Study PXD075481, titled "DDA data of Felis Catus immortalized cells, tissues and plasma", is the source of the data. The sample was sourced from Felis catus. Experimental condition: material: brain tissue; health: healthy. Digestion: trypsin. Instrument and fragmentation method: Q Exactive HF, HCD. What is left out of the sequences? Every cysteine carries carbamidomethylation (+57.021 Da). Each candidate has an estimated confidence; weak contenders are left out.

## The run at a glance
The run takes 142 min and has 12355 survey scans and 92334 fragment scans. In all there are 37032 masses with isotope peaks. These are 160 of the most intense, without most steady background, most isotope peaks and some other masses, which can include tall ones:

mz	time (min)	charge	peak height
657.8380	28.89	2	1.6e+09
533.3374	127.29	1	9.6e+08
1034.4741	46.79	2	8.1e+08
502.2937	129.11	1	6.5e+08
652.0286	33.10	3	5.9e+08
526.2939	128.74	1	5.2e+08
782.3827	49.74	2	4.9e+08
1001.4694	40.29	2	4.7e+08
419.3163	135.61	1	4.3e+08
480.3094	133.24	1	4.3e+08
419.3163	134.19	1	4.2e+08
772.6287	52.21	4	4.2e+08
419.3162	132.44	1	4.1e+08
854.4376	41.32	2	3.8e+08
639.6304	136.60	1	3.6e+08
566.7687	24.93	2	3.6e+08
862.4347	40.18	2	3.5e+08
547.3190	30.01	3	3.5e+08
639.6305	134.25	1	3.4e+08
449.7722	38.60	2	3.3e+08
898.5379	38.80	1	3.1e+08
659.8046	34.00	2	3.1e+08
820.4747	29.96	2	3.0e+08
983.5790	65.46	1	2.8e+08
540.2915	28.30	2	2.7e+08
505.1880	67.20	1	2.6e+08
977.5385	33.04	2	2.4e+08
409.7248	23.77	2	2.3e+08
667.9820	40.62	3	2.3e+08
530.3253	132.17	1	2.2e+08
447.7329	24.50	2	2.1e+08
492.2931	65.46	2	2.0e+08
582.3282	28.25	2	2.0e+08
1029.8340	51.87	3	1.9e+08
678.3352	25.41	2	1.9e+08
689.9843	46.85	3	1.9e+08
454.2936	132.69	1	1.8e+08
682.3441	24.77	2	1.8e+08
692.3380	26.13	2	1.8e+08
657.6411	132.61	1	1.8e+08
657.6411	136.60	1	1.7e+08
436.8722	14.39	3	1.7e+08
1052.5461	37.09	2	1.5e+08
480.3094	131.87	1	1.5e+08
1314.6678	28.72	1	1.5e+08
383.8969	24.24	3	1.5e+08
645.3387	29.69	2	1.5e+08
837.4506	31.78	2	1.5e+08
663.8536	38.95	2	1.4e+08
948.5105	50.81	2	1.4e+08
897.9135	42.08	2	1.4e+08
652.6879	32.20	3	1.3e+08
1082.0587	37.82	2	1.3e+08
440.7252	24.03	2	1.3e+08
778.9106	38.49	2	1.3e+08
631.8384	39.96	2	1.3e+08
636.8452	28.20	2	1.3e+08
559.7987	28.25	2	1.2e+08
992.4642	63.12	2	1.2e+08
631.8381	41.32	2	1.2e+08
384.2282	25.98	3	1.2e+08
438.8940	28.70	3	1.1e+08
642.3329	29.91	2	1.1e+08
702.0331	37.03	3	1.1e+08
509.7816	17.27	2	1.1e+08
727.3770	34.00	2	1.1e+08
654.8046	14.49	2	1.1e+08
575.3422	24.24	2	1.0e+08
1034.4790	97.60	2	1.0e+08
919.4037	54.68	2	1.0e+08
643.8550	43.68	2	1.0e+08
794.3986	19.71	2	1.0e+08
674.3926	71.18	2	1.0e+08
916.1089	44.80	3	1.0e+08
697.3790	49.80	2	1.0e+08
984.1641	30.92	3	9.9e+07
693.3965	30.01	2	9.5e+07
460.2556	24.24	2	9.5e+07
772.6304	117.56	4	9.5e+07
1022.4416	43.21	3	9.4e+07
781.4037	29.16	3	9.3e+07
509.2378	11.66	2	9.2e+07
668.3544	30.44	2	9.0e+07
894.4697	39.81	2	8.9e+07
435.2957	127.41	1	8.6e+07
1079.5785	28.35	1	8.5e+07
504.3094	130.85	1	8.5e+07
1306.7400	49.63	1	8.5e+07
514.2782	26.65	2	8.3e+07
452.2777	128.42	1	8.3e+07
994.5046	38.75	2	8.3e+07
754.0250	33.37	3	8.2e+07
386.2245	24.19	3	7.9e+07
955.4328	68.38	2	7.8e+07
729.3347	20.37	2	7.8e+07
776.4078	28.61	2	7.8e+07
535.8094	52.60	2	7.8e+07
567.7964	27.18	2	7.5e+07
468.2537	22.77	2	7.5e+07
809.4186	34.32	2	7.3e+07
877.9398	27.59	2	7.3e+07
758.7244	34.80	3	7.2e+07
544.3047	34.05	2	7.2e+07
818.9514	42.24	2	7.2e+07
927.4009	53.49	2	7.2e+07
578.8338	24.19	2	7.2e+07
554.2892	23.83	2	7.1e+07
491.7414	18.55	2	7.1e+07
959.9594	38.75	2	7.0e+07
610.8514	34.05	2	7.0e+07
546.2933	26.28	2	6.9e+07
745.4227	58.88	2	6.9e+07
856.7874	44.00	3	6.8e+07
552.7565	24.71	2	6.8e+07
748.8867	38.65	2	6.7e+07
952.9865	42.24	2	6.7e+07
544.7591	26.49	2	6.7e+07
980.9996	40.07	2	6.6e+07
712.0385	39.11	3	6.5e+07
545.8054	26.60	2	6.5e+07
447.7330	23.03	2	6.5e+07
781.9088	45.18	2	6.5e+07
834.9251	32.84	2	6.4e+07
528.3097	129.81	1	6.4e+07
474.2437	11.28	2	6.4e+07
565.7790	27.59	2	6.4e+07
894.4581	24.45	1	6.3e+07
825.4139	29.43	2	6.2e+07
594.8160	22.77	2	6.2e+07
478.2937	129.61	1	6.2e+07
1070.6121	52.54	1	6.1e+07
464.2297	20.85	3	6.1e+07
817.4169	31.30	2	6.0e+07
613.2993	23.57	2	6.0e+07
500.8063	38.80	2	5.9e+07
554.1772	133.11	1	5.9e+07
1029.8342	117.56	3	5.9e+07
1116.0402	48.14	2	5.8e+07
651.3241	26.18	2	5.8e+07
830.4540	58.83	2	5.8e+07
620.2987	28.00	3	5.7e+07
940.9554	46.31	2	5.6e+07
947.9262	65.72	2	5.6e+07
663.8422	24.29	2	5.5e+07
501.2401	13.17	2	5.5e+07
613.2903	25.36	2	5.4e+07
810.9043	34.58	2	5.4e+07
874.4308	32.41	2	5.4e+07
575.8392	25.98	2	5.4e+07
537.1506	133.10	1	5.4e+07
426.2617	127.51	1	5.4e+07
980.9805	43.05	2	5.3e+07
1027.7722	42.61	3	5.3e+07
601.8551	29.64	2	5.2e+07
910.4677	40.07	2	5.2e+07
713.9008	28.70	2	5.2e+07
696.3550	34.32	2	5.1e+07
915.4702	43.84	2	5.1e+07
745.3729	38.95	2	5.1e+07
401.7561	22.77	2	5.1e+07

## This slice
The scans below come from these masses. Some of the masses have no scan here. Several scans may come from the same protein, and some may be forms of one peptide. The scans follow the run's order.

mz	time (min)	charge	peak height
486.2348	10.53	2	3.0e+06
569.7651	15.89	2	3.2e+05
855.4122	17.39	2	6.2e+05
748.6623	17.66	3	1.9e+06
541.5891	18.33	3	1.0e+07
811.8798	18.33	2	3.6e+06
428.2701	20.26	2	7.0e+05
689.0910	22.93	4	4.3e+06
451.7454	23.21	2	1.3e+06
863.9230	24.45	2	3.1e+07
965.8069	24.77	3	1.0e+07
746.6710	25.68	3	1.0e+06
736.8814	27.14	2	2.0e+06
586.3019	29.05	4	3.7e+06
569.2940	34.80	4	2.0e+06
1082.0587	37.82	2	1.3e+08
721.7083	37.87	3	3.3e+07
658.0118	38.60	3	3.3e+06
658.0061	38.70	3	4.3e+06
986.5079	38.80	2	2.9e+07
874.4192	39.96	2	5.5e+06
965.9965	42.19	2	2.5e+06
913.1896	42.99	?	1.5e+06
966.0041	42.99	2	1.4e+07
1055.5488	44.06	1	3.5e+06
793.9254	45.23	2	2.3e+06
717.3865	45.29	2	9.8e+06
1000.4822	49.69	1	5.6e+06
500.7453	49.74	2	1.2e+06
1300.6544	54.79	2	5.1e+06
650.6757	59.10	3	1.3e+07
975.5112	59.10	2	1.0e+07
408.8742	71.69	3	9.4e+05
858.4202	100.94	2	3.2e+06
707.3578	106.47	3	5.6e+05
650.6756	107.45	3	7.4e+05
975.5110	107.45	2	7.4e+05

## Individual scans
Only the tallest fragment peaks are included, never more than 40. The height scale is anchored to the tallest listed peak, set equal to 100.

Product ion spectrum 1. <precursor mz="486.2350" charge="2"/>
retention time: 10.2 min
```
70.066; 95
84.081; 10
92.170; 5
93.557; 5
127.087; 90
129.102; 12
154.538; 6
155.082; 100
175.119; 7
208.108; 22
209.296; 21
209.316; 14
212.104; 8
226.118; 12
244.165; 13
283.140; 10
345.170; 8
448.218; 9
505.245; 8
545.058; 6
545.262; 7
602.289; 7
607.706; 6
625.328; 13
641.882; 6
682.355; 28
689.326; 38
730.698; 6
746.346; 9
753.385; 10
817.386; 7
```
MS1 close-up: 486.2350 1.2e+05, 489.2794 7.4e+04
Peptide candidates:
1. GPAGPSGPM[Oxidation]GK, probability 99%
Identified fragments: imm P = 70.066, imm K-NH3 = 84.081, a2 = 127.087, y1-H2O = 129.102, b2 = 155.082, b3-H2O = 208.108, b3 = 226.118, b4 = 283.140, y7++ = 345.170, y4 = 448.218, y5 = 505.245, y7-CH4SO = 625.328, y8-CH4SO = 682.355, y7 = 689.326, y8 = 746.346, y9-CH4SO = 753.385, y9 = 817.386

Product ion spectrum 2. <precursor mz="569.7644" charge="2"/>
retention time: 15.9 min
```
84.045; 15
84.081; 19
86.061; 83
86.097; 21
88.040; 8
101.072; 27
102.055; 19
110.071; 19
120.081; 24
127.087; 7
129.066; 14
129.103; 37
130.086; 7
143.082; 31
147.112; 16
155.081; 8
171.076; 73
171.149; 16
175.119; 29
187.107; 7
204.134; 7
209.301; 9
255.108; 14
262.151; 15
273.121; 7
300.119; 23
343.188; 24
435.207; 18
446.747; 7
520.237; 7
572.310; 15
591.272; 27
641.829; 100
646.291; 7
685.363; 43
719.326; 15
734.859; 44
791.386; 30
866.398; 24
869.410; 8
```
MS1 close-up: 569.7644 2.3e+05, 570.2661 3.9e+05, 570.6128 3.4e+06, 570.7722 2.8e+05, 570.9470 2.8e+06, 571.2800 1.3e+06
Peptide candidates:
1. NGTFQAEESR, probability 99%
Identified fragments: imm E-H2O = 84.045, imm Q = 101.072, imm E = 102.055, imm F = 120.081, y1 = 175.119, b3-H2O = 255.108, y2 = 262.151, b3 = 273.121, y4 = 520.237, y5 = 591.272, y6 = 719.326, y7 = 866.398

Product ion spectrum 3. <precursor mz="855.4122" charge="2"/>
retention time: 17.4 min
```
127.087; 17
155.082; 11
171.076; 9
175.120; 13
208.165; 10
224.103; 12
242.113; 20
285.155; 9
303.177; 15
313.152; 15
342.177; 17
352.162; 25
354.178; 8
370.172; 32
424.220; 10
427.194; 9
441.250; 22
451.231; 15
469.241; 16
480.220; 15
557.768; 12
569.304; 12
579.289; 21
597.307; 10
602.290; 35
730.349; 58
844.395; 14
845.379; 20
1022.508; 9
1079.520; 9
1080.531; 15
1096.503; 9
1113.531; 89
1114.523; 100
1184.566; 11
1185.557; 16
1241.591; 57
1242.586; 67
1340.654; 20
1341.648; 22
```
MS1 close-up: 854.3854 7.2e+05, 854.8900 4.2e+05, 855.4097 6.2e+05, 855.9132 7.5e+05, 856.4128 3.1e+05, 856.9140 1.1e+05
Peptide candidates:
1. GPSGAVGAP[Oxidation]GVNGAP[Oxidation]GEAGR, probability 70%
2. anything else, probability 30%
Identified fragments: a2 = 127.087, b2 = 155.082, int P[Oxidation]G = 171.076, y1 = 175.120, b3-H2O = 224.103, b3 = 242.113, int GAVG = 285.155, y3 = 303.177, int PSGA = 313.152, a5 = 342.177, b5-H2O = 352.162, b5 = 370.172, b6-H2O = 451.231, b6 = 469.241, a8 = 569.304, b8-H2O = 579.289, b8 = 597.307, y6 = 602.290, y8 = 730.349, y9 = 844.395, y12-NH3 = 1096.503, y12 = 1113.531, y13 = 1184.566, y14 = 1241.591, y14 13C = 1242.586, y15 = 1340.654, y15 13C = 1341.648

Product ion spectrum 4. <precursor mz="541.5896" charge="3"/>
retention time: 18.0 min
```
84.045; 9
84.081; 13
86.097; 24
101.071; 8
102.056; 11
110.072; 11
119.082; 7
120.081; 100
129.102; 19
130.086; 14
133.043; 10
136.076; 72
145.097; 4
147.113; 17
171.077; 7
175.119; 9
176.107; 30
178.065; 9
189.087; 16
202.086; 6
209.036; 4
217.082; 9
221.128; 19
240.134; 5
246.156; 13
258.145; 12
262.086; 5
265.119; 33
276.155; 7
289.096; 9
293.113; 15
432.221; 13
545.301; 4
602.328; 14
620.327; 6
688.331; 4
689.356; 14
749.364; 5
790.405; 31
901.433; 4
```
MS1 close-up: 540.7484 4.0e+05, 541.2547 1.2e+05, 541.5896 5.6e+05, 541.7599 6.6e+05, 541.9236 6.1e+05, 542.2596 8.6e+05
Peptide candidates:
1. FTCQVTHEGSTVEK, probability 90%
Identified fragments: imm E-H2O = 84.045, imm K-NH3 = 84.081, imm Q = 101.071, imm E = 102.056, imm H = 110.072, imm F = 120.081, y1-H2O = 129.102, y1-NH3 = 130.086, imm C(cam) = 133.043, y1 = 147.113, a2 = 221.128, y2-H2O = 258.145, y2 = 276.155, y5-H2O = 545.301, y6 = 620.327, y7 = 749.364
Looks chimeric with: YETSGIGEAR (2+), giving y1 = 175.119, y2 = 246.156, b2 = 293.113, y4 = 432.221, y6 = 602.328, y7 = 689.356, y8 = 790.405

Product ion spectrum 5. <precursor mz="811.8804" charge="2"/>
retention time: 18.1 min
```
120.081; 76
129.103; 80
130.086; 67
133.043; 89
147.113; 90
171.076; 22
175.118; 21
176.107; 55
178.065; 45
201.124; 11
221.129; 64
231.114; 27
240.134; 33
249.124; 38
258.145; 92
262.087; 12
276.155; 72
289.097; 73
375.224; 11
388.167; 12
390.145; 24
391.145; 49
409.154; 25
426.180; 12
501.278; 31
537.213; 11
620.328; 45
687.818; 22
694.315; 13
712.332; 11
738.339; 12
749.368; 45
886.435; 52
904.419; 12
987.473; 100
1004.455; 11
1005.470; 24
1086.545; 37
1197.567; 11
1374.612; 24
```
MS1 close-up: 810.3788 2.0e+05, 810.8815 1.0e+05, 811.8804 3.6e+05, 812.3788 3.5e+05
The same neutral mass as scan 4, in a different charge state and at about the same time. Shared peaks include that scan's y1, y2, y6 and y7.
Peptide candidates:
1. FTCQVTHEGSTVEK, probability 99%
Identified fragments: imm F = 120.081, y1-H2O = 129.103, y1-NH3 = 130.086, imm C(cam) = 133.043, y1 = 147.113, int VT = 201.124, a2 = 221.129, b2-H2O = 231.114, b2 = 249.124, y2-H2O = 258.145, int TC = 262.087, y2 = 276.155, int CQ = 289.097, y3 = 375.224, int CQV = 388.167, int TCQ = 390.145, b3-H2O = 391.145, b3 = 409.154, b4 = 537.213, y6 = 620.328, y12++ = 687.818, y13++ = 738.339, y7 = 749.368, y8 = 886.435, y9 = 987.473, y10 = 1086.545, y11-NH3 = 1197.567

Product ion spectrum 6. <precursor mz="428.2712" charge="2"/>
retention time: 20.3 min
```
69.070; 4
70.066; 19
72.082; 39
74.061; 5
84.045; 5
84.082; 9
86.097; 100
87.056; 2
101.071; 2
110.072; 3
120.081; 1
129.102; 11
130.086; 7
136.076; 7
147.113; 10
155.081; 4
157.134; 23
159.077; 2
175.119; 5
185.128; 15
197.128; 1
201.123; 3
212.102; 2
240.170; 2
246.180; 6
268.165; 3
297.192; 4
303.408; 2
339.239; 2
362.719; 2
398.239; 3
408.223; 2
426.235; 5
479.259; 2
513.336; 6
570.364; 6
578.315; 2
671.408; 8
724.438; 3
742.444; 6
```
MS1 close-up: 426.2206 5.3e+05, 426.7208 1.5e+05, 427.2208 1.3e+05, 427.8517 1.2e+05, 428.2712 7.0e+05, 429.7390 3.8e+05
Peptide candidates:
1. IATGPGIVK, probability 99%
Identified fragments: imm P = 70.066, imm V = 72.082, imm T = 74.061, imm K-NH3 = 84.082, imm L/I = 86.097, y1-H2O = 129.102, y1-NH3 = 130.086, y1 = 147.113, int GP = 155.081, a2 = 157.134, int TG = 159.077, b2 = 185.128, int GPG = 212.102, y2 = 246.180, b3-H2O = 268.165, y8-H2O++ = 362.719, b6-H2O = 479.259, y5 = 513.336, y6 = 570.364, y7 = 671.408, y8-H2O = 724.438, y8 = 742.444

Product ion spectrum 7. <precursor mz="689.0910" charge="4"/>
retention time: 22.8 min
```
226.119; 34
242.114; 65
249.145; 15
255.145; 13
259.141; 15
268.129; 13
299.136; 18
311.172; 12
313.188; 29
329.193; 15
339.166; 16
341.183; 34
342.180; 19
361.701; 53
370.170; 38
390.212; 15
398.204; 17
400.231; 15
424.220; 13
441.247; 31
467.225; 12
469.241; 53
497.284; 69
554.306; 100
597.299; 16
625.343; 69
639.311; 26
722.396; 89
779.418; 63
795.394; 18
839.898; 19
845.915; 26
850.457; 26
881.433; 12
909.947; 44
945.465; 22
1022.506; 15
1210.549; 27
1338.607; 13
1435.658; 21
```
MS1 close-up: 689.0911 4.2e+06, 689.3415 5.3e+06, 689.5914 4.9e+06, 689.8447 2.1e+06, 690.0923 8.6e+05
Peptide candidates:
1. GAP[Oxidation]GAVGAP[Oxidation]GPAGATGDRGEAGPAGPAGPAGPR, probability 70%
2. anything else, probability 30%
Identified fragments: int GPA = 226.119, b3 = 242.114, y5++ = 249.145, y2-NH3 = 255.145, int P[Oxidation]GP = 268.129, b4 = 299.136, y3 = 329.193, int AP[Oxidation]GP = 339.166, int P[Oxidation]GAV = 341.183, a5 = 342.180, y8++ = 361.701, b5 = 370.170, y9++ = 390.212, int P[Oxidation]GAVG = 398.204, y4 = 400.231, a6 = 441.247, int P[Oxidation]GPAGA = 467.225, b6 = 469.241, y5 = 497.284, y6 = 554.306, b8 = 597.299, y7 = 625.343, y8 = 722.396, y9 = 779.418, y18++ = 795.394, b20++ = 839.898, y19++ = 845.915, y10 = 850.457, y20++ = 881.433, y21++ = 909.947, y22++ = 945.465, y24++ = 1022.506

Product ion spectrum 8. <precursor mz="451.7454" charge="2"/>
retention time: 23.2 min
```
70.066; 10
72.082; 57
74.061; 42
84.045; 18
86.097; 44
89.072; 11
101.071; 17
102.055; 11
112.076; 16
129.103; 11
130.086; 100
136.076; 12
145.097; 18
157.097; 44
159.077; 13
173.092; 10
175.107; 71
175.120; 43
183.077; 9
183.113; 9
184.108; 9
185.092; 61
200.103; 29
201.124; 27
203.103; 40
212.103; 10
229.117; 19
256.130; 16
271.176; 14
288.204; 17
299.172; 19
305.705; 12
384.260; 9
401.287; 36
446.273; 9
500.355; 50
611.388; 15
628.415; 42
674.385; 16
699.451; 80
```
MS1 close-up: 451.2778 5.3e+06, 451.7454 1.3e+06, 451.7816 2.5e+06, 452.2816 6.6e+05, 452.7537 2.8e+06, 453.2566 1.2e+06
Peptide candidates:
1. VEVELSAR, probability 65%
2. NLCNLLR, probability 5%
3. anything else, probability 30%
Identified fragments, assuming the first: imm V = 72.082, imm E-H2O = 84.045, imm L/I = 86.097, imm E = 102.055, y1 = 175.120, a2 = 201.124, b2 = 229.117, y4 = 446.273, y6 = 674.385
Looks chimeric with: TTAQVLIR (2+), giving b2 = 203.103, y2 = 288.204, y3 = 401.287, y4 = 500.355, y5 = 628.415, y6 = 699.451

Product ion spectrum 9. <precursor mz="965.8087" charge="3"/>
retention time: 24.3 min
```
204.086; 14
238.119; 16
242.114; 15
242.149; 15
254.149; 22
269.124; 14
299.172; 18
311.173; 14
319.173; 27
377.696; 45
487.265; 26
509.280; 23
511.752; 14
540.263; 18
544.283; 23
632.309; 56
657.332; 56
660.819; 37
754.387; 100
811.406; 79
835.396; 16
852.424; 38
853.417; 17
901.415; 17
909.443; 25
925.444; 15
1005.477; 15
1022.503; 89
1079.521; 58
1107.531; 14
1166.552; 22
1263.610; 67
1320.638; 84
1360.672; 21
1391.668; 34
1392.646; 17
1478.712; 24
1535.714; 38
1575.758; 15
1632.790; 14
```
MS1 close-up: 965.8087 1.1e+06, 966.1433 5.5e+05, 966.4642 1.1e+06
Peptide candidates:
1. GP[Oxidation]KGENGPVGPTGPVGSAGPSGPNGPP[Oxidation]GPAGSR, probability 50%
2. GPKGENGP[Oxidation]VGPTGPVGSAGPSGPNGPP[Oxidation]GPAGSR, probability 15%
3. anything else, probability 35%
Identified fragments, assuming the first: int GPS = 242.114, int P[Oxidation]K = 242.149, int GPV = 254.149, int NGP = 269.124, b3 = 299.172, int GPVG = 311.173, y3 = 319.173, y8++ = 377.696, y5 = 487.265, y11++ = 511.752, y12++ = 540.263, y6 = 544.283, y14++ = 632.309, y7 = 657.332, y15++ = 660.819, y8 = 754.387, y9 = 811.406, b9-NH3 = 835.396, b9 = 852.424, b10 = 909.443, y10 = 925.444, y11-NH3 = 1005.477, y11 = 1022.503, y12 = 1079.521, b12 = 1107.531, y13 = 1166.552, y14 = 1263.610, y15 = 1320.638, b15 = 1360.672, y16 = 1391.668, y17 = 1478.712, y18 = 1535.714, b18 = 1575.758, b19 = 1632.790

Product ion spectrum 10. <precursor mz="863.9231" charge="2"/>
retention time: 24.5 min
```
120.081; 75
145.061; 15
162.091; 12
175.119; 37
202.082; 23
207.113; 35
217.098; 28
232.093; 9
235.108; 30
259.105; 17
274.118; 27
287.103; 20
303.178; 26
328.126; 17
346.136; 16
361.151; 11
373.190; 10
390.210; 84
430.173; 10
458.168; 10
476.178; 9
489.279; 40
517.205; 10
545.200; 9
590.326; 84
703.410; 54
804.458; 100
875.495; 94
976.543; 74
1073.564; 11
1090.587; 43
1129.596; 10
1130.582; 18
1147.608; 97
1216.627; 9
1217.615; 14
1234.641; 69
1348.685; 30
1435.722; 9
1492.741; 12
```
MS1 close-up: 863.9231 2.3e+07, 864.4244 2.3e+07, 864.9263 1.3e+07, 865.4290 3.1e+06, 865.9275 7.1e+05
Peptide candidates:
1. FSGSNSGNTATLSISGAR, probability 75%
2. anything else, probability 25%
Identified fragments: imm F = 120.081, int SG = 145.061, y1 = 175.119, int SN = 202.082, a2 = 207.113, b2-H2O = 217.098, int SGS = 232.093, b2 = 235.108, int GSN = 259.105, b3-H2O = 274.118, y3 = 303.178, int SGSN = 346.136, b4-H2O = 361.151, y4 = 390.210, b5-NH3 = 476.178, y6 = 590.326, y7 = 703.410, y8 = 804.458, y9 = 875.495, y10 = 976.543, y11-NH3 = 1073.564, y11 = 1090.587, y12-H2O = 1129.596, y12-NH3 = 1130.582, y12 = 1147.608, y13-H2O = 1216.627, y13-NH3 = 1217.615, y13 = 1234.641, y14 = 1348.685, y15 = 1435.722, y16 = 1492.741

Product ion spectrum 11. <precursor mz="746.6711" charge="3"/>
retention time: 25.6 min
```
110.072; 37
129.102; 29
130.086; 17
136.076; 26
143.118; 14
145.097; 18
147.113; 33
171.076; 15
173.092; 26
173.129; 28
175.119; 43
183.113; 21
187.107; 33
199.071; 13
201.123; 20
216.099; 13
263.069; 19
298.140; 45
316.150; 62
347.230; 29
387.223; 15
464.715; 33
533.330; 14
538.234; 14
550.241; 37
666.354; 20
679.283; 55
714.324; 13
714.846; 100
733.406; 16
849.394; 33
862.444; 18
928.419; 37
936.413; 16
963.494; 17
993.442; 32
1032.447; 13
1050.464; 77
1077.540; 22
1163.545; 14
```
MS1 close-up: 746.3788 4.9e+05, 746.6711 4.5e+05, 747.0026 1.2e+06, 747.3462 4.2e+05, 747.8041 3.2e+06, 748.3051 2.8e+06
Peptide candidates:
1. TAIHTAAM[Oxidation]DM[Oxidation]LGGSGIESQCR, probability 99%
Identified fragments: imm H = 110.072, a2 = 145.097, b2 = 173.092, y1 = 175.119, int SQ = 216.099, int M[Oxidation]D = 263.069, b9++ = 464.715, b10++ = 538.234, y4 = 550.241, b7 = 666.354, y5 = 679.283, y7 = 849.394, b9 = 928.419, y8 = 936.413, y9 = 993.442, b20++ = 1032.447, y10 = 1050.464, y11 = 1163.545

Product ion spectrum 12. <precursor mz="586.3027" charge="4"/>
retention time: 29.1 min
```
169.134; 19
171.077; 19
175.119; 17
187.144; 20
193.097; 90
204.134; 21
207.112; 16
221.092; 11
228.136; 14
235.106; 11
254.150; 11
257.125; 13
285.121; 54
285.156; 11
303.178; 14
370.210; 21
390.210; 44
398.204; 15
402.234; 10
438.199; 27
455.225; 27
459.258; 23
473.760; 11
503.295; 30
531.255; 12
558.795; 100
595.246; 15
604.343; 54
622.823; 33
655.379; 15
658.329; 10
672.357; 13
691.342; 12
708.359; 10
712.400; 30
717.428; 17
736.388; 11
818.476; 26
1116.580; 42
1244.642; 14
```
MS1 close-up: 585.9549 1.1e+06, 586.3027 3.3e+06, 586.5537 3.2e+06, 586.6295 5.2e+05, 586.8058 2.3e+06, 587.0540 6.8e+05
Peptide candidates:
1. GYP[Oxidation]GNIGPVGAVGAP[Oxidation]GPHGPVGPTGK, probability 35%
2. anything else, probability 65%
Identified fragments: int P[Oxidation]G = 171.077, a2 = 193.097, y2 = 204.134, b2 = 221.092, int NI = 228.136, int GPV = 254.150, int P[Oxidation]GN = 285.121, int GNI = 285.156, int P[Oxidation]GNI = 398.204, y4 = 402.234, int P[Oxidation]GNIG = 455.225, y5 = 459.258, y10++ = 473.760, y12++ = 558.795, y14++ = 622.823, y7 = 655.379, y15++ = 672.357, y8 = 712.400, y17++ = 736.388, y12 = 1116.580, y14 = 1244.642

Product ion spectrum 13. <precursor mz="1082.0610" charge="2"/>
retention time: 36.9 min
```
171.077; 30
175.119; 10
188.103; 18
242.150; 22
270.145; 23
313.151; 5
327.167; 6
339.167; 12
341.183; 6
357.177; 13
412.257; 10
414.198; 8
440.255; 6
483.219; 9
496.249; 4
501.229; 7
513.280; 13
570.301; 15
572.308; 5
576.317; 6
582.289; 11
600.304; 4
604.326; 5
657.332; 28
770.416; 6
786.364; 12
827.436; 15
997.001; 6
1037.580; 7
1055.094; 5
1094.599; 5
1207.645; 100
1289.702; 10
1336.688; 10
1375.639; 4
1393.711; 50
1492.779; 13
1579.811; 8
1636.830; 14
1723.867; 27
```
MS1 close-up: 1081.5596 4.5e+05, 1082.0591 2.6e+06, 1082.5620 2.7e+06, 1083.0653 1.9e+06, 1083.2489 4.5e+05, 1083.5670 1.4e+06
Peptide candidates:
1. GLP[Oxidation]GVSGSVGEP[Oxidation]GPLGISGPP[Oxidation]GAR, probability 70%
2. anything else, probability 30%
Identified fragments: int P[Oxidation]G = 171.077, y1 = 175.119, int P[Oxidation]GV = 270.145, int PP[Oxidation]GA = 339.167, b4 = 341.183, int P[Oxidation]GVS = 357.177, a5 = 412.257, int P[Oxidation]GVSG = 414.198, b5 = 440.255, y5-NH3 = 496.249, int P[Oxidation]GVSGS = 501.229, y5 = 513.280, y6 = 570.301, y13++ = 604.326, y7 = 657.332, b9 = 770.416, b10 = 827.436, y22++ = 997.001, y11 = 1037.580, y12 = 1094.599, y13 = 1207.645, b15 = 1336.688, b16 = 1393.711, y16 = 1492.779, y17 = 1579.811, y18 = 1636.830, y19 = 1723.867

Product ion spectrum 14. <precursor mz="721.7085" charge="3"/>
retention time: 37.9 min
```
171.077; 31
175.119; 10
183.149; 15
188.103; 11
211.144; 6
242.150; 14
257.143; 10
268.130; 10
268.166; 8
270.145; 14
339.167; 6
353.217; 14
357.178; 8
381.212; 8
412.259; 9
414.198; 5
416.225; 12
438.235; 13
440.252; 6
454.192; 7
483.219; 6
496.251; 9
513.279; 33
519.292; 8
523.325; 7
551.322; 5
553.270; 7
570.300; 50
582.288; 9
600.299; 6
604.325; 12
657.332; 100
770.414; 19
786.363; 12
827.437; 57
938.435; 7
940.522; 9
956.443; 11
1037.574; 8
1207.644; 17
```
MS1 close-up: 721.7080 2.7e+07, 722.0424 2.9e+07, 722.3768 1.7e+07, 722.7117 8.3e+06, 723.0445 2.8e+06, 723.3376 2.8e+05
Peptide candidates:
1. GLP[Oxidation]GVSGSVGEP[Oxidation]GPLGISGPP[Oxidation]GAR, probability 30%
2. anything else, probability 70%
Identified fragments: int P[Oxidation]G = 171.077, y1 = 175.119, int PL-CO = 183.149, int PL = 211.144, y5++ = 257.143, int P[Oxidation]GP = 268.130, int GPL = 268.166, int P[Oxidation]GV = 270.145, int PP[Oxidation]GA = 339.167, int P[Oxidation]GVS = 357.178, int P[Oxidation]GPL = 381.212, a5 = 412.259, int P[Oxidation]GVSG = 414.198, y4 = 416.225, int P[Oxidation]GPLG = 438.235, b5 = 440.252, y5-NH3 = 496.251, y5 = 513.279, y11++ = 519.292, int P[Oxidation]GPLGI = 551.322, y6-NH3 = 553.270, y6 = 570.300, y13++ = 604.325, y7 = 657.332, y10 = 940.522, y11 = 1037.574, y13 = 1207.644

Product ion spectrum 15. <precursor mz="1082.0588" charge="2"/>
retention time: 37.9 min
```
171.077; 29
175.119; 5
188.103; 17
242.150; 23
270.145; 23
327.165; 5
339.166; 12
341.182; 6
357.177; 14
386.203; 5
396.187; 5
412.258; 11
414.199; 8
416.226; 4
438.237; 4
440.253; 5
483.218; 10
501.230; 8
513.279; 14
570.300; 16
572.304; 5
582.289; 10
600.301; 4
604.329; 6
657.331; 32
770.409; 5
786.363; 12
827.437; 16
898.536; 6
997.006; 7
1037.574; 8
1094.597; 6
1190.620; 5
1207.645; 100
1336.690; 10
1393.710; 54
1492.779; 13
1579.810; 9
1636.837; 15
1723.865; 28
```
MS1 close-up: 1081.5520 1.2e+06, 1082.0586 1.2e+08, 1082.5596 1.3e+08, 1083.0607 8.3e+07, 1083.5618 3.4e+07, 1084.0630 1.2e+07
Peptide candidates:
1. GLP[Oxidation]GVSGSVGEP[Oxidation]GPLGISGPP[Oxidation]GAR, probability 70%
2. anything else, probability 30%
Identified fragments: int P[Oxidation]G = 171.077, y1 = 175.119, int P[Oxidation]GV = 270.145, int PP[Oxidation]GA = 339.166, b4 = 341.182, int P[Oxidation]GVS = 357.177, a5 = 412.258, int P[Oxidation]GVSG = 414.199, y4 = 416.226, int P[Oxidation]GPLG = 438.237, b5 = 440.253, int P[Oxidation]GVSGS = 501.230, y5 = 513.279, y6 = 570.300, y13++ = 604.329, y7 = 657.331, b9 = 770.409, b10 = 827.437, y22++ = 997.006, y11 = 1037.574, y12 = 1094.597, y13-NH3 = 1190.620, y13 = 1207.645, b15 = 1336.690, b16 = 1393.710, y16 = 1492.779, y17 = 1579.810, y18 = 1636.837, y19 = 1723.865

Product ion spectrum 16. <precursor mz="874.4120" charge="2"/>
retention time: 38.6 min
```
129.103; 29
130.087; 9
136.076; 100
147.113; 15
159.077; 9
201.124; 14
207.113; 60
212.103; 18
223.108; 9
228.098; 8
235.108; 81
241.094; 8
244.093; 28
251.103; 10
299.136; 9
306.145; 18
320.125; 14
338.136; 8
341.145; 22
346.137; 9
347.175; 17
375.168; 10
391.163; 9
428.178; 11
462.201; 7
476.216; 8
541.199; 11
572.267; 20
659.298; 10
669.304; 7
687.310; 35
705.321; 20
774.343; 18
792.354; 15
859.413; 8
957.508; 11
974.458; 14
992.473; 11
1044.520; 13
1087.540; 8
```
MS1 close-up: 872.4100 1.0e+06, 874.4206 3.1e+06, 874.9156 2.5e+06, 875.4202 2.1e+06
Peptide candidates:
1. YAASSYLSLSPNEW[Dioxidation]K, probability 40%
2. anything else, probability 60%
Identified fragments: y1-H2O = 129.103, y1-NH3 = 130.087, imm Y = 136.076, y1 = 147.113, int AS = 159.077, int LS = 201.124, a2 = 207.113, int PN = 212.103, int SY-CO = 223.108, b2 = 235.108, int NE = 244.093, int SY = 251.103, int SPN = 299.136, b3 = 306.145, int SSY-H2O = 320.125, int SSY = 338.136, int PNE = 341.145, y2-H2O = 347.175, b4-H2O = 375.168, int SPNE = 428.178, b5-H2O = 462.201, y3-H2O = 476.216, y5-H2O = 687.310, y5 = 705.321, y6-H2O = 774.343, y6 = 792.354, y8-H2O = 974.458, y8 = 992.473, y9-H2O = 1087.540

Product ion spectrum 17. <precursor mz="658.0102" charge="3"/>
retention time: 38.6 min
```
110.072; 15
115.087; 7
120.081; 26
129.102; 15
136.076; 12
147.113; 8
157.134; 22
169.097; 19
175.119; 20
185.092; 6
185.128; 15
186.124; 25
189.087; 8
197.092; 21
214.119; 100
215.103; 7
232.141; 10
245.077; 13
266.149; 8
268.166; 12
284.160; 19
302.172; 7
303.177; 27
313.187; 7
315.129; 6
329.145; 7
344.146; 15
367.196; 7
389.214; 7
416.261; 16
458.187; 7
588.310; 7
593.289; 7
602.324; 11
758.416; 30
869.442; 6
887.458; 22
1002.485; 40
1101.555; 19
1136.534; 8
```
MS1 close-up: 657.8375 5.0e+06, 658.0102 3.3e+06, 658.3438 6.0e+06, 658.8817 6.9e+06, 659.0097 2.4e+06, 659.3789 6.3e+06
Peptide candidates:
1. AAPSVTLFPPSNEELSANK, probability 60%
2. anything else, probability 40%
Identified fragments: a2 = 115.087, imm F = 120.081, y1-H2O = 129.102, y1 = 147.113, y11++ = 593.289
Looks chimeric with: VNVDEVGGEALGR (2+), giving y1 = 175.119, b2 = 214.119, y2 = 232.141, b3 = 313.187, y4 = 416.261, y6 = 602.324, y8 = 758.416, y9 = 887.458, y10 = 1002.485, y11 = 1101.555

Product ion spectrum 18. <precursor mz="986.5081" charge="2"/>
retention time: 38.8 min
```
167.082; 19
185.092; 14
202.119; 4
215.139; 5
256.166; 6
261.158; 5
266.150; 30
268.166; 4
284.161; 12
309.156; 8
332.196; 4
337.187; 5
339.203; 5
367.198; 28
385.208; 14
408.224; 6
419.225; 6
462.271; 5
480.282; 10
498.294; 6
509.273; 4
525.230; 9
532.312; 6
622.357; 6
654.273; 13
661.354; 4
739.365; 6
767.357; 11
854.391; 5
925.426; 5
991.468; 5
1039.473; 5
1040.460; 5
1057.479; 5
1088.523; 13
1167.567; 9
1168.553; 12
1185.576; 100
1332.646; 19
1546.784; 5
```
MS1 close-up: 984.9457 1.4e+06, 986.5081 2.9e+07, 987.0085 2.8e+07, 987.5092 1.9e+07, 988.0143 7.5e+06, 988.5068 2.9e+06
Peptide candidates:
1. AAPSVTLFPPSNEELSANK, probability 99%
Identified fragments: int PS-H2O = 167.082, int PS = 185.092, int TL = 215.139, y2 = 261.158, int PSV-H2O = 266.150, int PSV = 284.161, b4-H2O = 309.156, y3 = 332.196, int PSVT = 385.208, b5-H2O = 408.224, y4 = 419.225, int PSVTL = 498.294, b6-H2O = 509.273, int PPSNE = 525.230, y5 = 532.312, b7-H2O = 622.357, int PPSNEE = 654.273, y6 = 661.354, y9 = 991.468, y10 = 1088.523, y11-H2O = 1167.567, y11-NH3 = 1168.553, y11 = 1185.576, y12 = 1332.646, y14 = 1546.784

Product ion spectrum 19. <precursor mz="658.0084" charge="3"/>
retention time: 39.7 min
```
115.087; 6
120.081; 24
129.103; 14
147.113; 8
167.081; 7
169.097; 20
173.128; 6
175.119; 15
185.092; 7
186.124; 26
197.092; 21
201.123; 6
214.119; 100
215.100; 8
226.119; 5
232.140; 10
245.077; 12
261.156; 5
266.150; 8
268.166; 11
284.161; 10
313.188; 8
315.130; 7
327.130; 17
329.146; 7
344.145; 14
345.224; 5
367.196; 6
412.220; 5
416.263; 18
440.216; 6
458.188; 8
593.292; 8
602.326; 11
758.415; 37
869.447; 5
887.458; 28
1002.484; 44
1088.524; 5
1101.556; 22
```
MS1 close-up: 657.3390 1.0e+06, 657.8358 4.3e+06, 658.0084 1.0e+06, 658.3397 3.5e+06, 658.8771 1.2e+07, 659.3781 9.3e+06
Peptide candidates:
1. AAPSVTLFPPSNEELSANK, probability 60%
2. anything else, probability 40%
Identified fragments: a2 = 115.087, imm F = 120.081, y1-H2O = 129.103, y1 = 147.113, y2 = 261.156, y11++ = 593.292, y10 = 1088.524
Looks chimeric with: VNVDEVGGEALGR (2+), giving y1 = 175.119, b2 = 214.119, y2 = 232.140, b3 = 313.188, y3 = 345.224, y4 = 416.263, y6 = 602.326, y8 = 758.415, y9 = 887.458, y10 = 1002.484, y11 = 1101.556

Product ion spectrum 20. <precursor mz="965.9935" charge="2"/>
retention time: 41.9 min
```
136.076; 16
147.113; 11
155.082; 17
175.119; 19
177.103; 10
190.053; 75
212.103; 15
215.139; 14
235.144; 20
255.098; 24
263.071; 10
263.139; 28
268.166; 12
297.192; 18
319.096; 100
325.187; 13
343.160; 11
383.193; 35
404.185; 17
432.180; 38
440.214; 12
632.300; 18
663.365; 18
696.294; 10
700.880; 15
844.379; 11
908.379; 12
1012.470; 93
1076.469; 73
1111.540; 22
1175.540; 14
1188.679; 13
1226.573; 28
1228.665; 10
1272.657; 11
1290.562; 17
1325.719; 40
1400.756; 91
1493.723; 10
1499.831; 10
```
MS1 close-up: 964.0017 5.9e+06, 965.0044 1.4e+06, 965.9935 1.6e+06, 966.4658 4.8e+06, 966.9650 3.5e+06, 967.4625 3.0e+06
Peptide candidates:
1. [Acetyl]-M[Oxidation]ELVPDTSRPPLQYVK, probability 90%
Identified fragments: imm Y = 136.076, y1 = 147.113, b1 = 190.053, int YV-CO = 235.144, b2-CH4SO = 255.098, int YV = 263.139, b2 = 319.096, a3 = 404.185, b3 = 432.180, b11-H2O++ = 632.300, y12++ = 700.880, b7 = 844.379, y10 = 1188.679, y12 = 1400.756, y13 = 1499.831
Looks chimeric with: GFIGPGIDVPAPDM[Oxidation]STGER (2+), giving y1 = 175.119, y6 = 696.294, y8 = 908.379, y10 = 1076.469, y11 = 1175.540, y12 = 1290.562

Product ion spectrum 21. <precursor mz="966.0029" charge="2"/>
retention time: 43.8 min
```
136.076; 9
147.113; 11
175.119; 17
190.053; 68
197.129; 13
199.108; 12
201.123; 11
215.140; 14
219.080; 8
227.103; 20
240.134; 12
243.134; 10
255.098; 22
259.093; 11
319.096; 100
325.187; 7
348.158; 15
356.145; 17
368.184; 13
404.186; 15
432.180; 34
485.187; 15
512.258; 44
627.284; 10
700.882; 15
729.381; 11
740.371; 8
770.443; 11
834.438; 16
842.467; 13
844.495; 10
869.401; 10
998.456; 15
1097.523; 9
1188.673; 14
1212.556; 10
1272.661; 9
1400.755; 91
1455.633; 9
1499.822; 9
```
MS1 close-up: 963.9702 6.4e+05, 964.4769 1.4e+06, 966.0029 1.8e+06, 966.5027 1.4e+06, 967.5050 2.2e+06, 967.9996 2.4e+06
The same precursor as scan 20, but 2 min later. The peaks in common include that scan's b1, b2, b3, y1, y10, y12, y12++ and y13.
Peptide candidates:
1. [Acetyl]-M[Oxidation]ELVPDTSRPPLQYVK, probability 90%
Identified fragments: imm Y = 136.076, y1 = 147.113, b1 = 190.053, int VP = 197.129, int EL-CO = 215.140, int EL = 243.134, b2-CH4SO = 255.098, b2 = 319.096, b3-CH4SO = 368.184, a3 = 404.186, b3 = 432.180, y12++ = 700.882, y7 = 844.495, y10 = 1188.673, y12 = 1400.755, y13 = 1499.822

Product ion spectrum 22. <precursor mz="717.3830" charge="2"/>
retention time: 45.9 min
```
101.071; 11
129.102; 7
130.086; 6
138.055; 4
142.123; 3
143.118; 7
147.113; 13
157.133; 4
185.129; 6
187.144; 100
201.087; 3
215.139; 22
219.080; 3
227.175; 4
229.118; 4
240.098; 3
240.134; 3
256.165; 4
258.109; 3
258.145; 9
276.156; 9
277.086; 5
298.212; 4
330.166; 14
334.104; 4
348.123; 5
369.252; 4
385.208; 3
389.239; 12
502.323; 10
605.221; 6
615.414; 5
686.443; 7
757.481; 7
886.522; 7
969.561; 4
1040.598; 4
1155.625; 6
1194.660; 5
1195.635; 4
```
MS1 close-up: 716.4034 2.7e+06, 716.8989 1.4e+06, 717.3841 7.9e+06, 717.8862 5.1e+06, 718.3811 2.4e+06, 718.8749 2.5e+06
Peptide candidates:
1. TLDAM[Oxidation]EAALLLEK, probability 99%
Identified fragments: y1-H2O = 129.102, y1-NH3 = 130.086, y1 = 147.113, int AL-CO = 157.133, int AL = 185.129, a2 = 187.144, int EA = 201.087, b2 = 215.139, int AM[Oxidation] = 219.080, int LL = 227.175, int LD = 229.118, int AAL = 256.165, y2-H2O = 258.145, y2 = 276.156, int M[Oxidation]E = 277.086, int ALL = 298.212, b3 = 330.166, int DAM[Oxidation] = 334.104, int AM[Oxidation]E = 348.123, int AALL = 369.252, int EAAL = 385.208, y3 = 389.239, y4 = 502.323, y5 = 615.414, y6 = 686.443, y7 = 757.481, y8 = 886.522, y9-CH4SO = 969.561, y10-CH4SO = 1040.598, y11-CH4SO = 1155.625

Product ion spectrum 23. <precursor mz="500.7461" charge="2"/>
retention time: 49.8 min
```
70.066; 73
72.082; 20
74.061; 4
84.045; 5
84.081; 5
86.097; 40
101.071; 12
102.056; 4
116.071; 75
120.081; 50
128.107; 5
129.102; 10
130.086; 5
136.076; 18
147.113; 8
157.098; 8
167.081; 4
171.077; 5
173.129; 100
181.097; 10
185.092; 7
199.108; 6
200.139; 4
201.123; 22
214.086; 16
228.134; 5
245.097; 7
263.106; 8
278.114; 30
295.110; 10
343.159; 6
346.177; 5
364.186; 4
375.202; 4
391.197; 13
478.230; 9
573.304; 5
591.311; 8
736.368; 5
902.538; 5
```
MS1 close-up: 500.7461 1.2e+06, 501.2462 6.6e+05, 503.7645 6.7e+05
Peptide candidates:
1. TVYNIFM[Oxidation]P, probability 99%
Identified fragments: imm P = 70.066, imm V = 72.082, a1 = 74.061, imm L/I = 86.097, y1 = 116.071, imm F = 120.081, imm Y = 136.076, a2 = 173.129, y2-CH4SO = 199.108, int NI-CO = 200.139, b2 = 201.123, int NI = 228.134, y2-H2O = 245.097, y2 = 263.106, int YN = 278.114, int FM[Oxidation] = 295.110, b3-H2O = 346.177, b3 = 364.186, int NIF = 375.202, int YNI = 391.197, b4 = 478.230, b5-H2O = 573.304, b5 = 591.311, y6-CH4SO = 736.368

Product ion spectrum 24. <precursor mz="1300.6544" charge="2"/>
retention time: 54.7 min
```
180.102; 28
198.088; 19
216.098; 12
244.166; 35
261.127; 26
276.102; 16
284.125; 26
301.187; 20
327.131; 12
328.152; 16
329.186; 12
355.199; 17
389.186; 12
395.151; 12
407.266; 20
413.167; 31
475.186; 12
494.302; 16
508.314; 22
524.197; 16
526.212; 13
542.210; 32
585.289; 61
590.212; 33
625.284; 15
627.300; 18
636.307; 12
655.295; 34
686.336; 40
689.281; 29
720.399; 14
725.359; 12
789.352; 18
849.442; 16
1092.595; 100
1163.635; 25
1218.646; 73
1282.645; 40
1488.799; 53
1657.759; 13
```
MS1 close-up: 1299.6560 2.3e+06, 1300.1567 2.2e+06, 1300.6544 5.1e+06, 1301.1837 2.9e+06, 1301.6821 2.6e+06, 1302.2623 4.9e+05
Peptide candidates: no confident match
Some peaks fit a peptide that may have been co-isolated: GTGLQPGEEELPDIAPPLVTPDEPK (2+), giving b3 = 216.098, y2 = 244.166, y5 = 585.289, y6 = 686.336, y10 = 1092.595, y11 = 1163.635, y14 = 1488.799

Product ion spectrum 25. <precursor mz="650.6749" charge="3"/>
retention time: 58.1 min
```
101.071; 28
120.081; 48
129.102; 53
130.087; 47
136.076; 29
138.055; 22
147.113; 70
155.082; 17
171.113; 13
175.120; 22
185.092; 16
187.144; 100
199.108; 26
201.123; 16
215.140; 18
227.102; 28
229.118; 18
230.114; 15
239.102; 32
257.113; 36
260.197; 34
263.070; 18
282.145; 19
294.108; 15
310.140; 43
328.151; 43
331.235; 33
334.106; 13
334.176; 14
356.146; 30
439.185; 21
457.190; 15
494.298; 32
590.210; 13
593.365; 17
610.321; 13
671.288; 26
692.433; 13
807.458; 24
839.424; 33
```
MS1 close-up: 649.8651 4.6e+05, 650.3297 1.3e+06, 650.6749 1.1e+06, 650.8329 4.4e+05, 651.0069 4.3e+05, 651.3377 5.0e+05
Peptide candidates:
1. TLPEETVDLITQQTSFK, probability 90%
Identified fragments: imm Q = 101.071, imm F = 120.081, y1-H2O = 129.102, y1-NH3 = 130.087, y1 = 147.113, a2 = 187.144, b2 = 215.140, int PEE = 356.146, int PEET = 457.190, y5 = 610.321, int PEETVD = 671.288, y7 = 839.424

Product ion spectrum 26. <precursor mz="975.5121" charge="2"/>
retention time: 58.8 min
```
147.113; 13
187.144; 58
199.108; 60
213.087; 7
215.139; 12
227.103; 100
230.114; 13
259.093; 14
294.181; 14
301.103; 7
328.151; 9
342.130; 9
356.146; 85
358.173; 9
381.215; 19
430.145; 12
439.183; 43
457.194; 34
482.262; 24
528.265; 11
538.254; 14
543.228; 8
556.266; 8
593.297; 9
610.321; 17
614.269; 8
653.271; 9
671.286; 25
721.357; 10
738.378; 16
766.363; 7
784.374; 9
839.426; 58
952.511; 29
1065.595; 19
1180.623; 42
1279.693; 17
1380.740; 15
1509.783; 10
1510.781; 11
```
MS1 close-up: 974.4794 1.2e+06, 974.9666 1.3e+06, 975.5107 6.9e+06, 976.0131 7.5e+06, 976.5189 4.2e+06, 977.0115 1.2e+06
Same neutral mass as scan 25, in a different charge state. The peaks in common include scan 25's b2, y1, y5 and y7.
Peptide candidates:
1. TLPEETVDLITQQTSFK, probability 99%
Identified fragments: y1 = 147.113, a2 = 187.144, int PE-CO = 199.108, b2 = 215.139, int PE = 227.103, int TQ = 230.114, int EE = 259.093, y2 = 294.181, int PEE = 356.146, int TQQ = 358.173, y3 = 381.215, int PEET = 457.194, y4 = 482.262, int PEETV = 556.266, y5-NH3 = 593.297, y5 = 610.321, int PEETVD = 671.286, y6-NH3 = 721.357, y6 = 738.378, y7 = 839.426, y8 = 952.511, y9 = 1065.595, y10 = 1180.623, y11 = 1279.693, y12 = 1380.740, y13 = 1509.783, y13 13C = 1510.781

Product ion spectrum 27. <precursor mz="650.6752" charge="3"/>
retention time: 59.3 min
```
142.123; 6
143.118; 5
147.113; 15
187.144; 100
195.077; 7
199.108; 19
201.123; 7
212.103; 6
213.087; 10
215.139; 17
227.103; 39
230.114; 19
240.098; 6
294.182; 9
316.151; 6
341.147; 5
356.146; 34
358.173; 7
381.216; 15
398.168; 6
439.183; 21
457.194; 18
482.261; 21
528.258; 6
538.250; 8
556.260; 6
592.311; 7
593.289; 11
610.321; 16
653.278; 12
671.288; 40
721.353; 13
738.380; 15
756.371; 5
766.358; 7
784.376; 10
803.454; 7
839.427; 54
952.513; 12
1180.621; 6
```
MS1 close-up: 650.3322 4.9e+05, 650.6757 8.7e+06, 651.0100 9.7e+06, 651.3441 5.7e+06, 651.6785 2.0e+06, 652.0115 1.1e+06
Same precursor as scan 25. Shared peaks include that scan's b2, y1, y5 and y7.
Peptide candidates:
1. TLPEETVDLITQQTSFK, probability 99%
Identified fragments: y1 = 147.113, a2 = 187.144, int PE-CO = 199.108, int TV = 201.123, int TQ-H2O = 212.103, b2 = 215.139, int PE = 227.103, int TQ = 230.114, y2 = 294.182, int TVD = 316.151, int PEE = 356.146, int TQQ = 358.173, y3 = 381.216, int PEET = 457.194, y4 = 482.261, int PEETV = 556.260, y5-H2O = 592.311, y5-NH3 = 593.289, y5 = 610.321, int PEETVD = 671.288, y6-NH3 = 721.353, y6 = 738.380, y7 = 839.427, y8 = 952.513, y10 = 1180.621

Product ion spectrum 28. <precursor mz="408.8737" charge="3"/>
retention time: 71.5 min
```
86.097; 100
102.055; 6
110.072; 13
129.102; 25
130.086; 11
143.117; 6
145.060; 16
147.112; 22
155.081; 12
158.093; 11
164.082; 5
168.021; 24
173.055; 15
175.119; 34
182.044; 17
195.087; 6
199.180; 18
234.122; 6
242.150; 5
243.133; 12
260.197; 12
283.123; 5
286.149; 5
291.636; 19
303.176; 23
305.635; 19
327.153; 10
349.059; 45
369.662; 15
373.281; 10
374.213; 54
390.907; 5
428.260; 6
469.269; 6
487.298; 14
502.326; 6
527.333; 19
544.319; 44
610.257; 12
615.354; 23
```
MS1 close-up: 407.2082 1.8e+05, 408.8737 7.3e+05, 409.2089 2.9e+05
Peptide candidates:
1. N[Deamidated]GDKGHAGLAGAR, probability 95%
Identified fragments: imm L/I = 86.097, imm H = 110.072, a2 = 145.060, y1-NH3 = 158.093, b2 = 173.055, y1 = 175.119, int GH = 195.087, int AGL = 242.150, y3-NH3 = 286.149, y3 = 303.176, b6++ = 305.635, b8++ = 369.662, y4 = 374.213, y10++ = 469.269, y5 = 487.298, y6 = 544.319, b6 = 610.257, y7 = 615.354

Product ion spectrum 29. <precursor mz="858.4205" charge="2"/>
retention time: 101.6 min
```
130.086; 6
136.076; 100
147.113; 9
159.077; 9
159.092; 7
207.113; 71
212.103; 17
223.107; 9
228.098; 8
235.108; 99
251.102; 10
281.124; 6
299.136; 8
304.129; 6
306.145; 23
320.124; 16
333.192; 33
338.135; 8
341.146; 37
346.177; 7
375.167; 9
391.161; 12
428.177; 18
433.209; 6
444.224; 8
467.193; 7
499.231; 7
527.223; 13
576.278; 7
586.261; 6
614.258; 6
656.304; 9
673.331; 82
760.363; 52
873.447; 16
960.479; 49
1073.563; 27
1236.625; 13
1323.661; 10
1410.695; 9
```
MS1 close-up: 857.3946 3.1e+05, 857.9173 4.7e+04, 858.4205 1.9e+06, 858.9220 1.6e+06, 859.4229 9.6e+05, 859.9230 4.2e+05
Peptide candidates:
1. YAASSYLSLSPNEWK, probability 99%
Identified fragments: y1-NH3 = 130.086, imm Y = 136.076, y1 = 147.113, int AS = 159.077, imm W = 159.092, a2 = 207.113, int PN = 212.103, int SY-CO = 223.107, b2 = 235.108, int SY = 251.102, int SPN-H2O = 281.124, int SPN = 299.136, b3 = 306.145, int SSY-H2O = 320.124, y2 = 333.192, int SSY = 338.135, int PNE = 341.146, b4-H2O = 375.167, int SPNE = 428.177, y3-H2O = 444.224, int PNEW = 527.223, y4 = 576.278, y5-NH3 = 656.304, y5 = 673.331, y6 = 760.363, y7 = 873.447, y8 = 960.479, y9 = 1073.563, y10 = 1236.625, y11 = 1323.661, y12 = 1410.695

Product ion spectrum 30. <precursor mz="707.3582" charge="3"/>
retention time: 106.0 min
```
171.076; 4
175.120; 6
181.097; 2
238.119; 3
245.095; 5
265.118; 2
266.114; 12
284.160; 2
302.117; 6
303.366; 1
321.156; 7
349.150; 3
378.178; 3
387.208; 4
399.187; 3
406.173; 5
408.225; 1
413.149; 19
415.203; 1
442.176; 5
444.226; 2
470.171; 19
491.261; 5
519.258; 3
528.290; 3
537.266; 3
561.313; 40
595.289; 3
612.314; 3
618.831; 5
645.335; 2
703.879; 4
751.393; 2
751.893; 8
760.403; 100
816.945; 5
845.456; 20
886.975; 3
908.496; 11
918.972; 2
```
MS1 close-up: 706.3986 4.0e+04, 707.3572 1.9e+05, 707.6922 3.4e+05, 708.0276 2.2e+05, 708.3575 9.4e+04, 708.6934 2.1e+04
Peptide candidates:
1. EGPM[Oxidation]GLP[Oxidation]GIDGRP[Oxidation]GPIGPAGAR, probability 35%
2. anything else, probability 65%
Identified fragments: int P[Oxidation]G = 171.076, y1 = 175.120, int PM[Oxidation] = 245.095, b3-H2O = 266.114, int GLP[Oxidation] = 284.160, int GPM[Oxidation] = 302.117, int P[Oxidation]GID = 399.187, b4-H2O = 413.149, int PM[Oxidation]GL = 415.203, b5-H2O = 470.171, y6 = 528.290, b6-CH4SO = 537.266, y12++ = 561.313, int P[Oxidation]GIDGR = 612.314, y13++ = 618.831, y20+++ = 645.335, y15++ = 703.879, y16-H2O++ = 751.393, y16-NH3++ = 751.893, y16++ = 760.403, y17++ = 816.945, y18++ = 845.456, y19-CH4SO++ = 886.975, y10 = 908.496, y19++ = 918.972

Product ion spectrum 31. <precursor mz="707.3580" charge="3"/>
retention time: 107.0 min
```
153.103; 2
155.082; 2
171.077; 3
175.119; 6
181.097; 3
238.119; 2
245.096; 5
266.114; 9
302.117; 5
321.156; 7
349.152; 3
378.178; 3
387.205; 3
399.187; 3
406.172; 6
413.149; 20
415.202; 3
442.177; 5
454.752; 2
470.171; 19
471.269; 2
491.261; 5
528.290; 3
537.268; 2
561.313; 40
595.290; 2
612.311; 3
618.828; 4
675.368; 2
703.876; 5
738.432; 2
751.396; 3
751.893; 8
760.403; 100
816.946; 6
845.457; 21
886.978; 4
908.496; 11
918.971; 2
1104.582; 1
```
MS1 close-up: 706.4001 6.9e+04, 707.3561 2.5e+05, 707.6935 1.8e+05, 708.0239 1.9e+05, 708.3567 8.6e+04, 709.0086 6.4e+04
Peptide candidates:
1. EGPM[Oxidation]GLP[Oxidation]GIDGRP[Oxidation]GPIGPAGAR, probability 75%
2. anything else, probability 25%
Identified fragments: int GP = 155.082, int P[Oxidation]G = 171.077, y1 = 175.119, int PM[Oxidation] = 245.096, b3-H2O = 266.114, int GPM[Oxidation] = 302.117, int P[Oxidation]GID = 399.187, b4-H2O = 413.149, int PM[Oxidation]GL = 415.202, y10++ = 454.752, b5-H2O = 470.171, y5 = 471.269, y6 = 528.290, b6-CH4SO = 537.268, y12++ = 561.313, int P[Oxidation]GIDGR = 612.311, y13++ = 618.828, y14++ = 675.368, y15++ = 703.876, y8 = 738.432, y16-H2O++ = 751.396, y16-NH3++ = 751.893, y16++ = 760.403, y17++ = 816.946, y18++ = 845.457, y19-CH4SO++ = 886.978, y10 = 908.496, y19++ = 918.971

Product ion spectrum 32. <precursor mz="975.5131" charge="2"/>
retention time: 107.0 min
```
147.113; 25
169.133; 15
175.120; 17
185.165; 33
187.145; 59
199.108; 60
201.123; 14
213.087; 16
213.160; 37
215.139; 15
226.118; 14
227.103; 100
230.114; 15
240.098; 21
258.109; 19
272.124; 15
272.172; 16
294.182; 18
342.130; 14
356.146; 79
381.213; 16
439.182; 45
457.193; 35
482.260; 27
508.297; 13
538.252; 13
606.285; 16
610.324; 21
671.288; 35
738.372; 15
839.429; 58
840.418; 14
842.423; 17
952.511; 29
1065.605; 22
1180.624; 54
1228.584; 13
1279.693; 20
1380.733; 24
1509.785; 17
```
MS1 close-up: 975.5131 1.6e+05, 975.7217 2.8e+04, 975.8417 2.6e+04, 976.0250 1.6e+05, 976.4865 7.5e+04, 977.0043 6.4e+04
The same precursor as scan 26, but 48 min later. Recurring here: that scan's y6, y7, y8, y9, y10, y11, y12 and y13.
Peptide candidates:
1. TLPEETVDLITQQTSFK, probability 99%
Identified fragments: y1 = 147.113, a2 = 187.145, b2 = 215.139, y2 = 294.182, int PEE = 356.146, y3 = 381.213, int PEET = 457.193, y4 = 482.260, y5 = 610.324, int PEETVD = 671.288, y6 = 738.372, y7 = 839.429, y8 = 952.511, y9 = 1065.605, y10 = 1180.624, y11 = 1279.693, y12 = 1380.733, y13 = 1509.785

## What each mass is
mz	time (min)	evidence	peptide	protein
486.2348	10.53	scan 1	GPAGPSGPM[Oxidation]GK	COL1A2
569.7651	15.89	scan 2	NGTFQAEESR	ALAD
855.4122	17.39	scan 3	GPSGAVGAP[Oxidation]GVNGAP[Oxidation]GEAGR (uncertain)	COL1A2, if the peptide is right
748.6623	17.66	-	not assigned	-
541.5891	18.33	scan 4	FTCQVTHEGSTVEK	Ig-like domain-containing protein (A0ABI7XRD6)
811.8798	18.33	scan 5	FTCQVTHEGSTVEK	Ig-like domain-containing protein (A0ABI7XRD6)
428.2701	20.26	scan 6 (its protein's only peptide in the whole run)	IATGPGIVK	SYPL1 (rests on one peptide)
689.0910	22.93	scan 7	GAP[Oxidation]GAVGAP[Oxidation]GPAGATGDRGEAGPAGPAGPAGPR (uncertain)	COL1A2, if the peptide is right
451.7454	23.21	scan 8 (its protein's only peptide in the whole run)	VEVELSAR (uncertain)	ALDH16A1, if the peptide is right (rests on one peptide)
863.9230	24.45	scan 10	FSGSNSGNTATLSISGAR (uncertain)	-
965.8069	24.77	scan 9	GP[Oxidation]KGENGPVGPTGPVGSAGPSGPNGPP[Oxidation]GPAGSR (uncertain)	COL1A2, if the peptide is right
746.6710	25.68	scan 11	TAIHTAAM[Oxidation]DM[Oxidation]LGGSGIESQCR	HSDL2
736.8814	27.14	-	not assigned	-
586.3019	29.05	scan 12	GYP[Oxidation]GNIGPVGAVGAP[Oxidation]GPHGPVGPTGK (only a guess)	COL1A2, if the peptide is right
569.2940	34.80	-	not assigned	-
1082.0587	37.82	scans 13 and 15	GLP[Oxidation]GVSGSVGEP[Oxidation]GPLGISGPP[Oxidation]GAR (uncertain)	COL1A2, if the peptide is right
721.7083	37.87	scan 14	GLP[Oxidation]GVSGSVGEP[Oxidation]GPLGISGPP[Oxidation]GAR (only a guess)	COL1A2, if the peptide is right
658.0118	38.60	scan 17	AAPSVTLFPPSNEELSANK (uncertain)	Ig-like domain-containing protein (A0ABI7XRD6), if the peptide is right
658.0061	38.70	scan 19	AAPSVTLFPPSNEELSANK (uncertain)	Ig-like domain-containing protein (A0ABI7XRD6), if the peptide is right
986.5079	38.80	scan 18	AAPSVTLFPPSNEELSANK	Ig-like domain-containing protein (A0ABI7XRD6)
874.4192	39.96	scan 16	YAASSYLSLSPNEW[Dioxidation]K (only a guess)	Ig-like domain-containing protein (A0ABI7XRD6), if the peptide is right
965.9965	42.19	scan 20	[Acetyl]-M[Oxidation]ELVPDTSRPPLQYVK	Sulfotransferase (A0ABI7ZWZ8)
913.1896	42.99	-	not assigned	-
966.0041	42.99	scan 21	[Acetyl]-M[Oxidation]ELVPDTSRPPLQYVK	Sulfotransferase (A0ABI7ZWZ8)
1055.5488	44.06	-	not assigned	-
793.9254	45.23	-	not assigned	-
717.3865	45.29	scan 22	TLDAM[Oxidation]EAALLLEK	FTL
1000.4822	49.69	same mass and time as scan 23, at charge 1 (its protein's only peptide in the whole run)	TVYNIFM[Oxidation]P	GSTA4 (rests on one peptide)
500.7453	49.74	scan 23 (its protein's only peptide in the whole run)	TVYNIFM[Oxidation]P	GSTA4 (rests on one peptide)
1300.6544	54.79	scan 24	not assigned	-
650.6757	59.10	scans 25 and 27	TLPEETVDLITQQTSFK	Sulfotransferase (A0ABI7ZWZ8)
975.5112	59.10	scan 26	TLPEETVDLITQQTSFK	Sulfotransferase (A0ABI7ZWZ8)
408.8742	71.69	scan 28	N[Deamidated]GDKGHAGLAGAR	COL1A2
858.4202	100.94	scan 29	YAASSYLSLSPNEWK	Ig-like domain-containing protein (A0ABI7XRD6)
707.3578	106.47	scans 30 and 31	EGPM[Oxidation]GLP[Oxidation]GIDGRP[Oxidation]GPIGPAGAR (uncertain)	COL1A2, if the peptide is right
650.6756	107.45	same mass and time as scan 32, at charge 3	TLPEETVDLITQQTSFK	Sulfotransferase (A0ABI7ZWZ8)
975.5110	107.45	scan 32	TLPEETVDLITQQTSFK	Sulfotransferase (A0ABI7ZWZ8)

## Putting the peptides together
- Scans 1 and 28: 2 peptides of Fibrillar collagen NC1 domain-containing protein (COL1A2, A0ABI7WFR3). These scans cover residues 508-520 and 1055-1065 of its 1367 residues. Scans 3, 7, 9, 12, 13, 14, 15, 30 and 31 may belong here too.
- Scans 4, 5, 18 and 29: 3 peptides of Ig-like domain-containing protein (A0ABI7XRD6). These scans cover residues 5-23, 66-80 and 85-98 of its 106 residues. Scans 16, 17 and 19 may belong here too.
- Scans 20, 21, 25, 26, 27 and 32: 2 peptides of Sulfotransferase (LOC101088902, A0ABI7ZWZ8). These scans cover residues 1-16 and 214-230 of its 295 residues.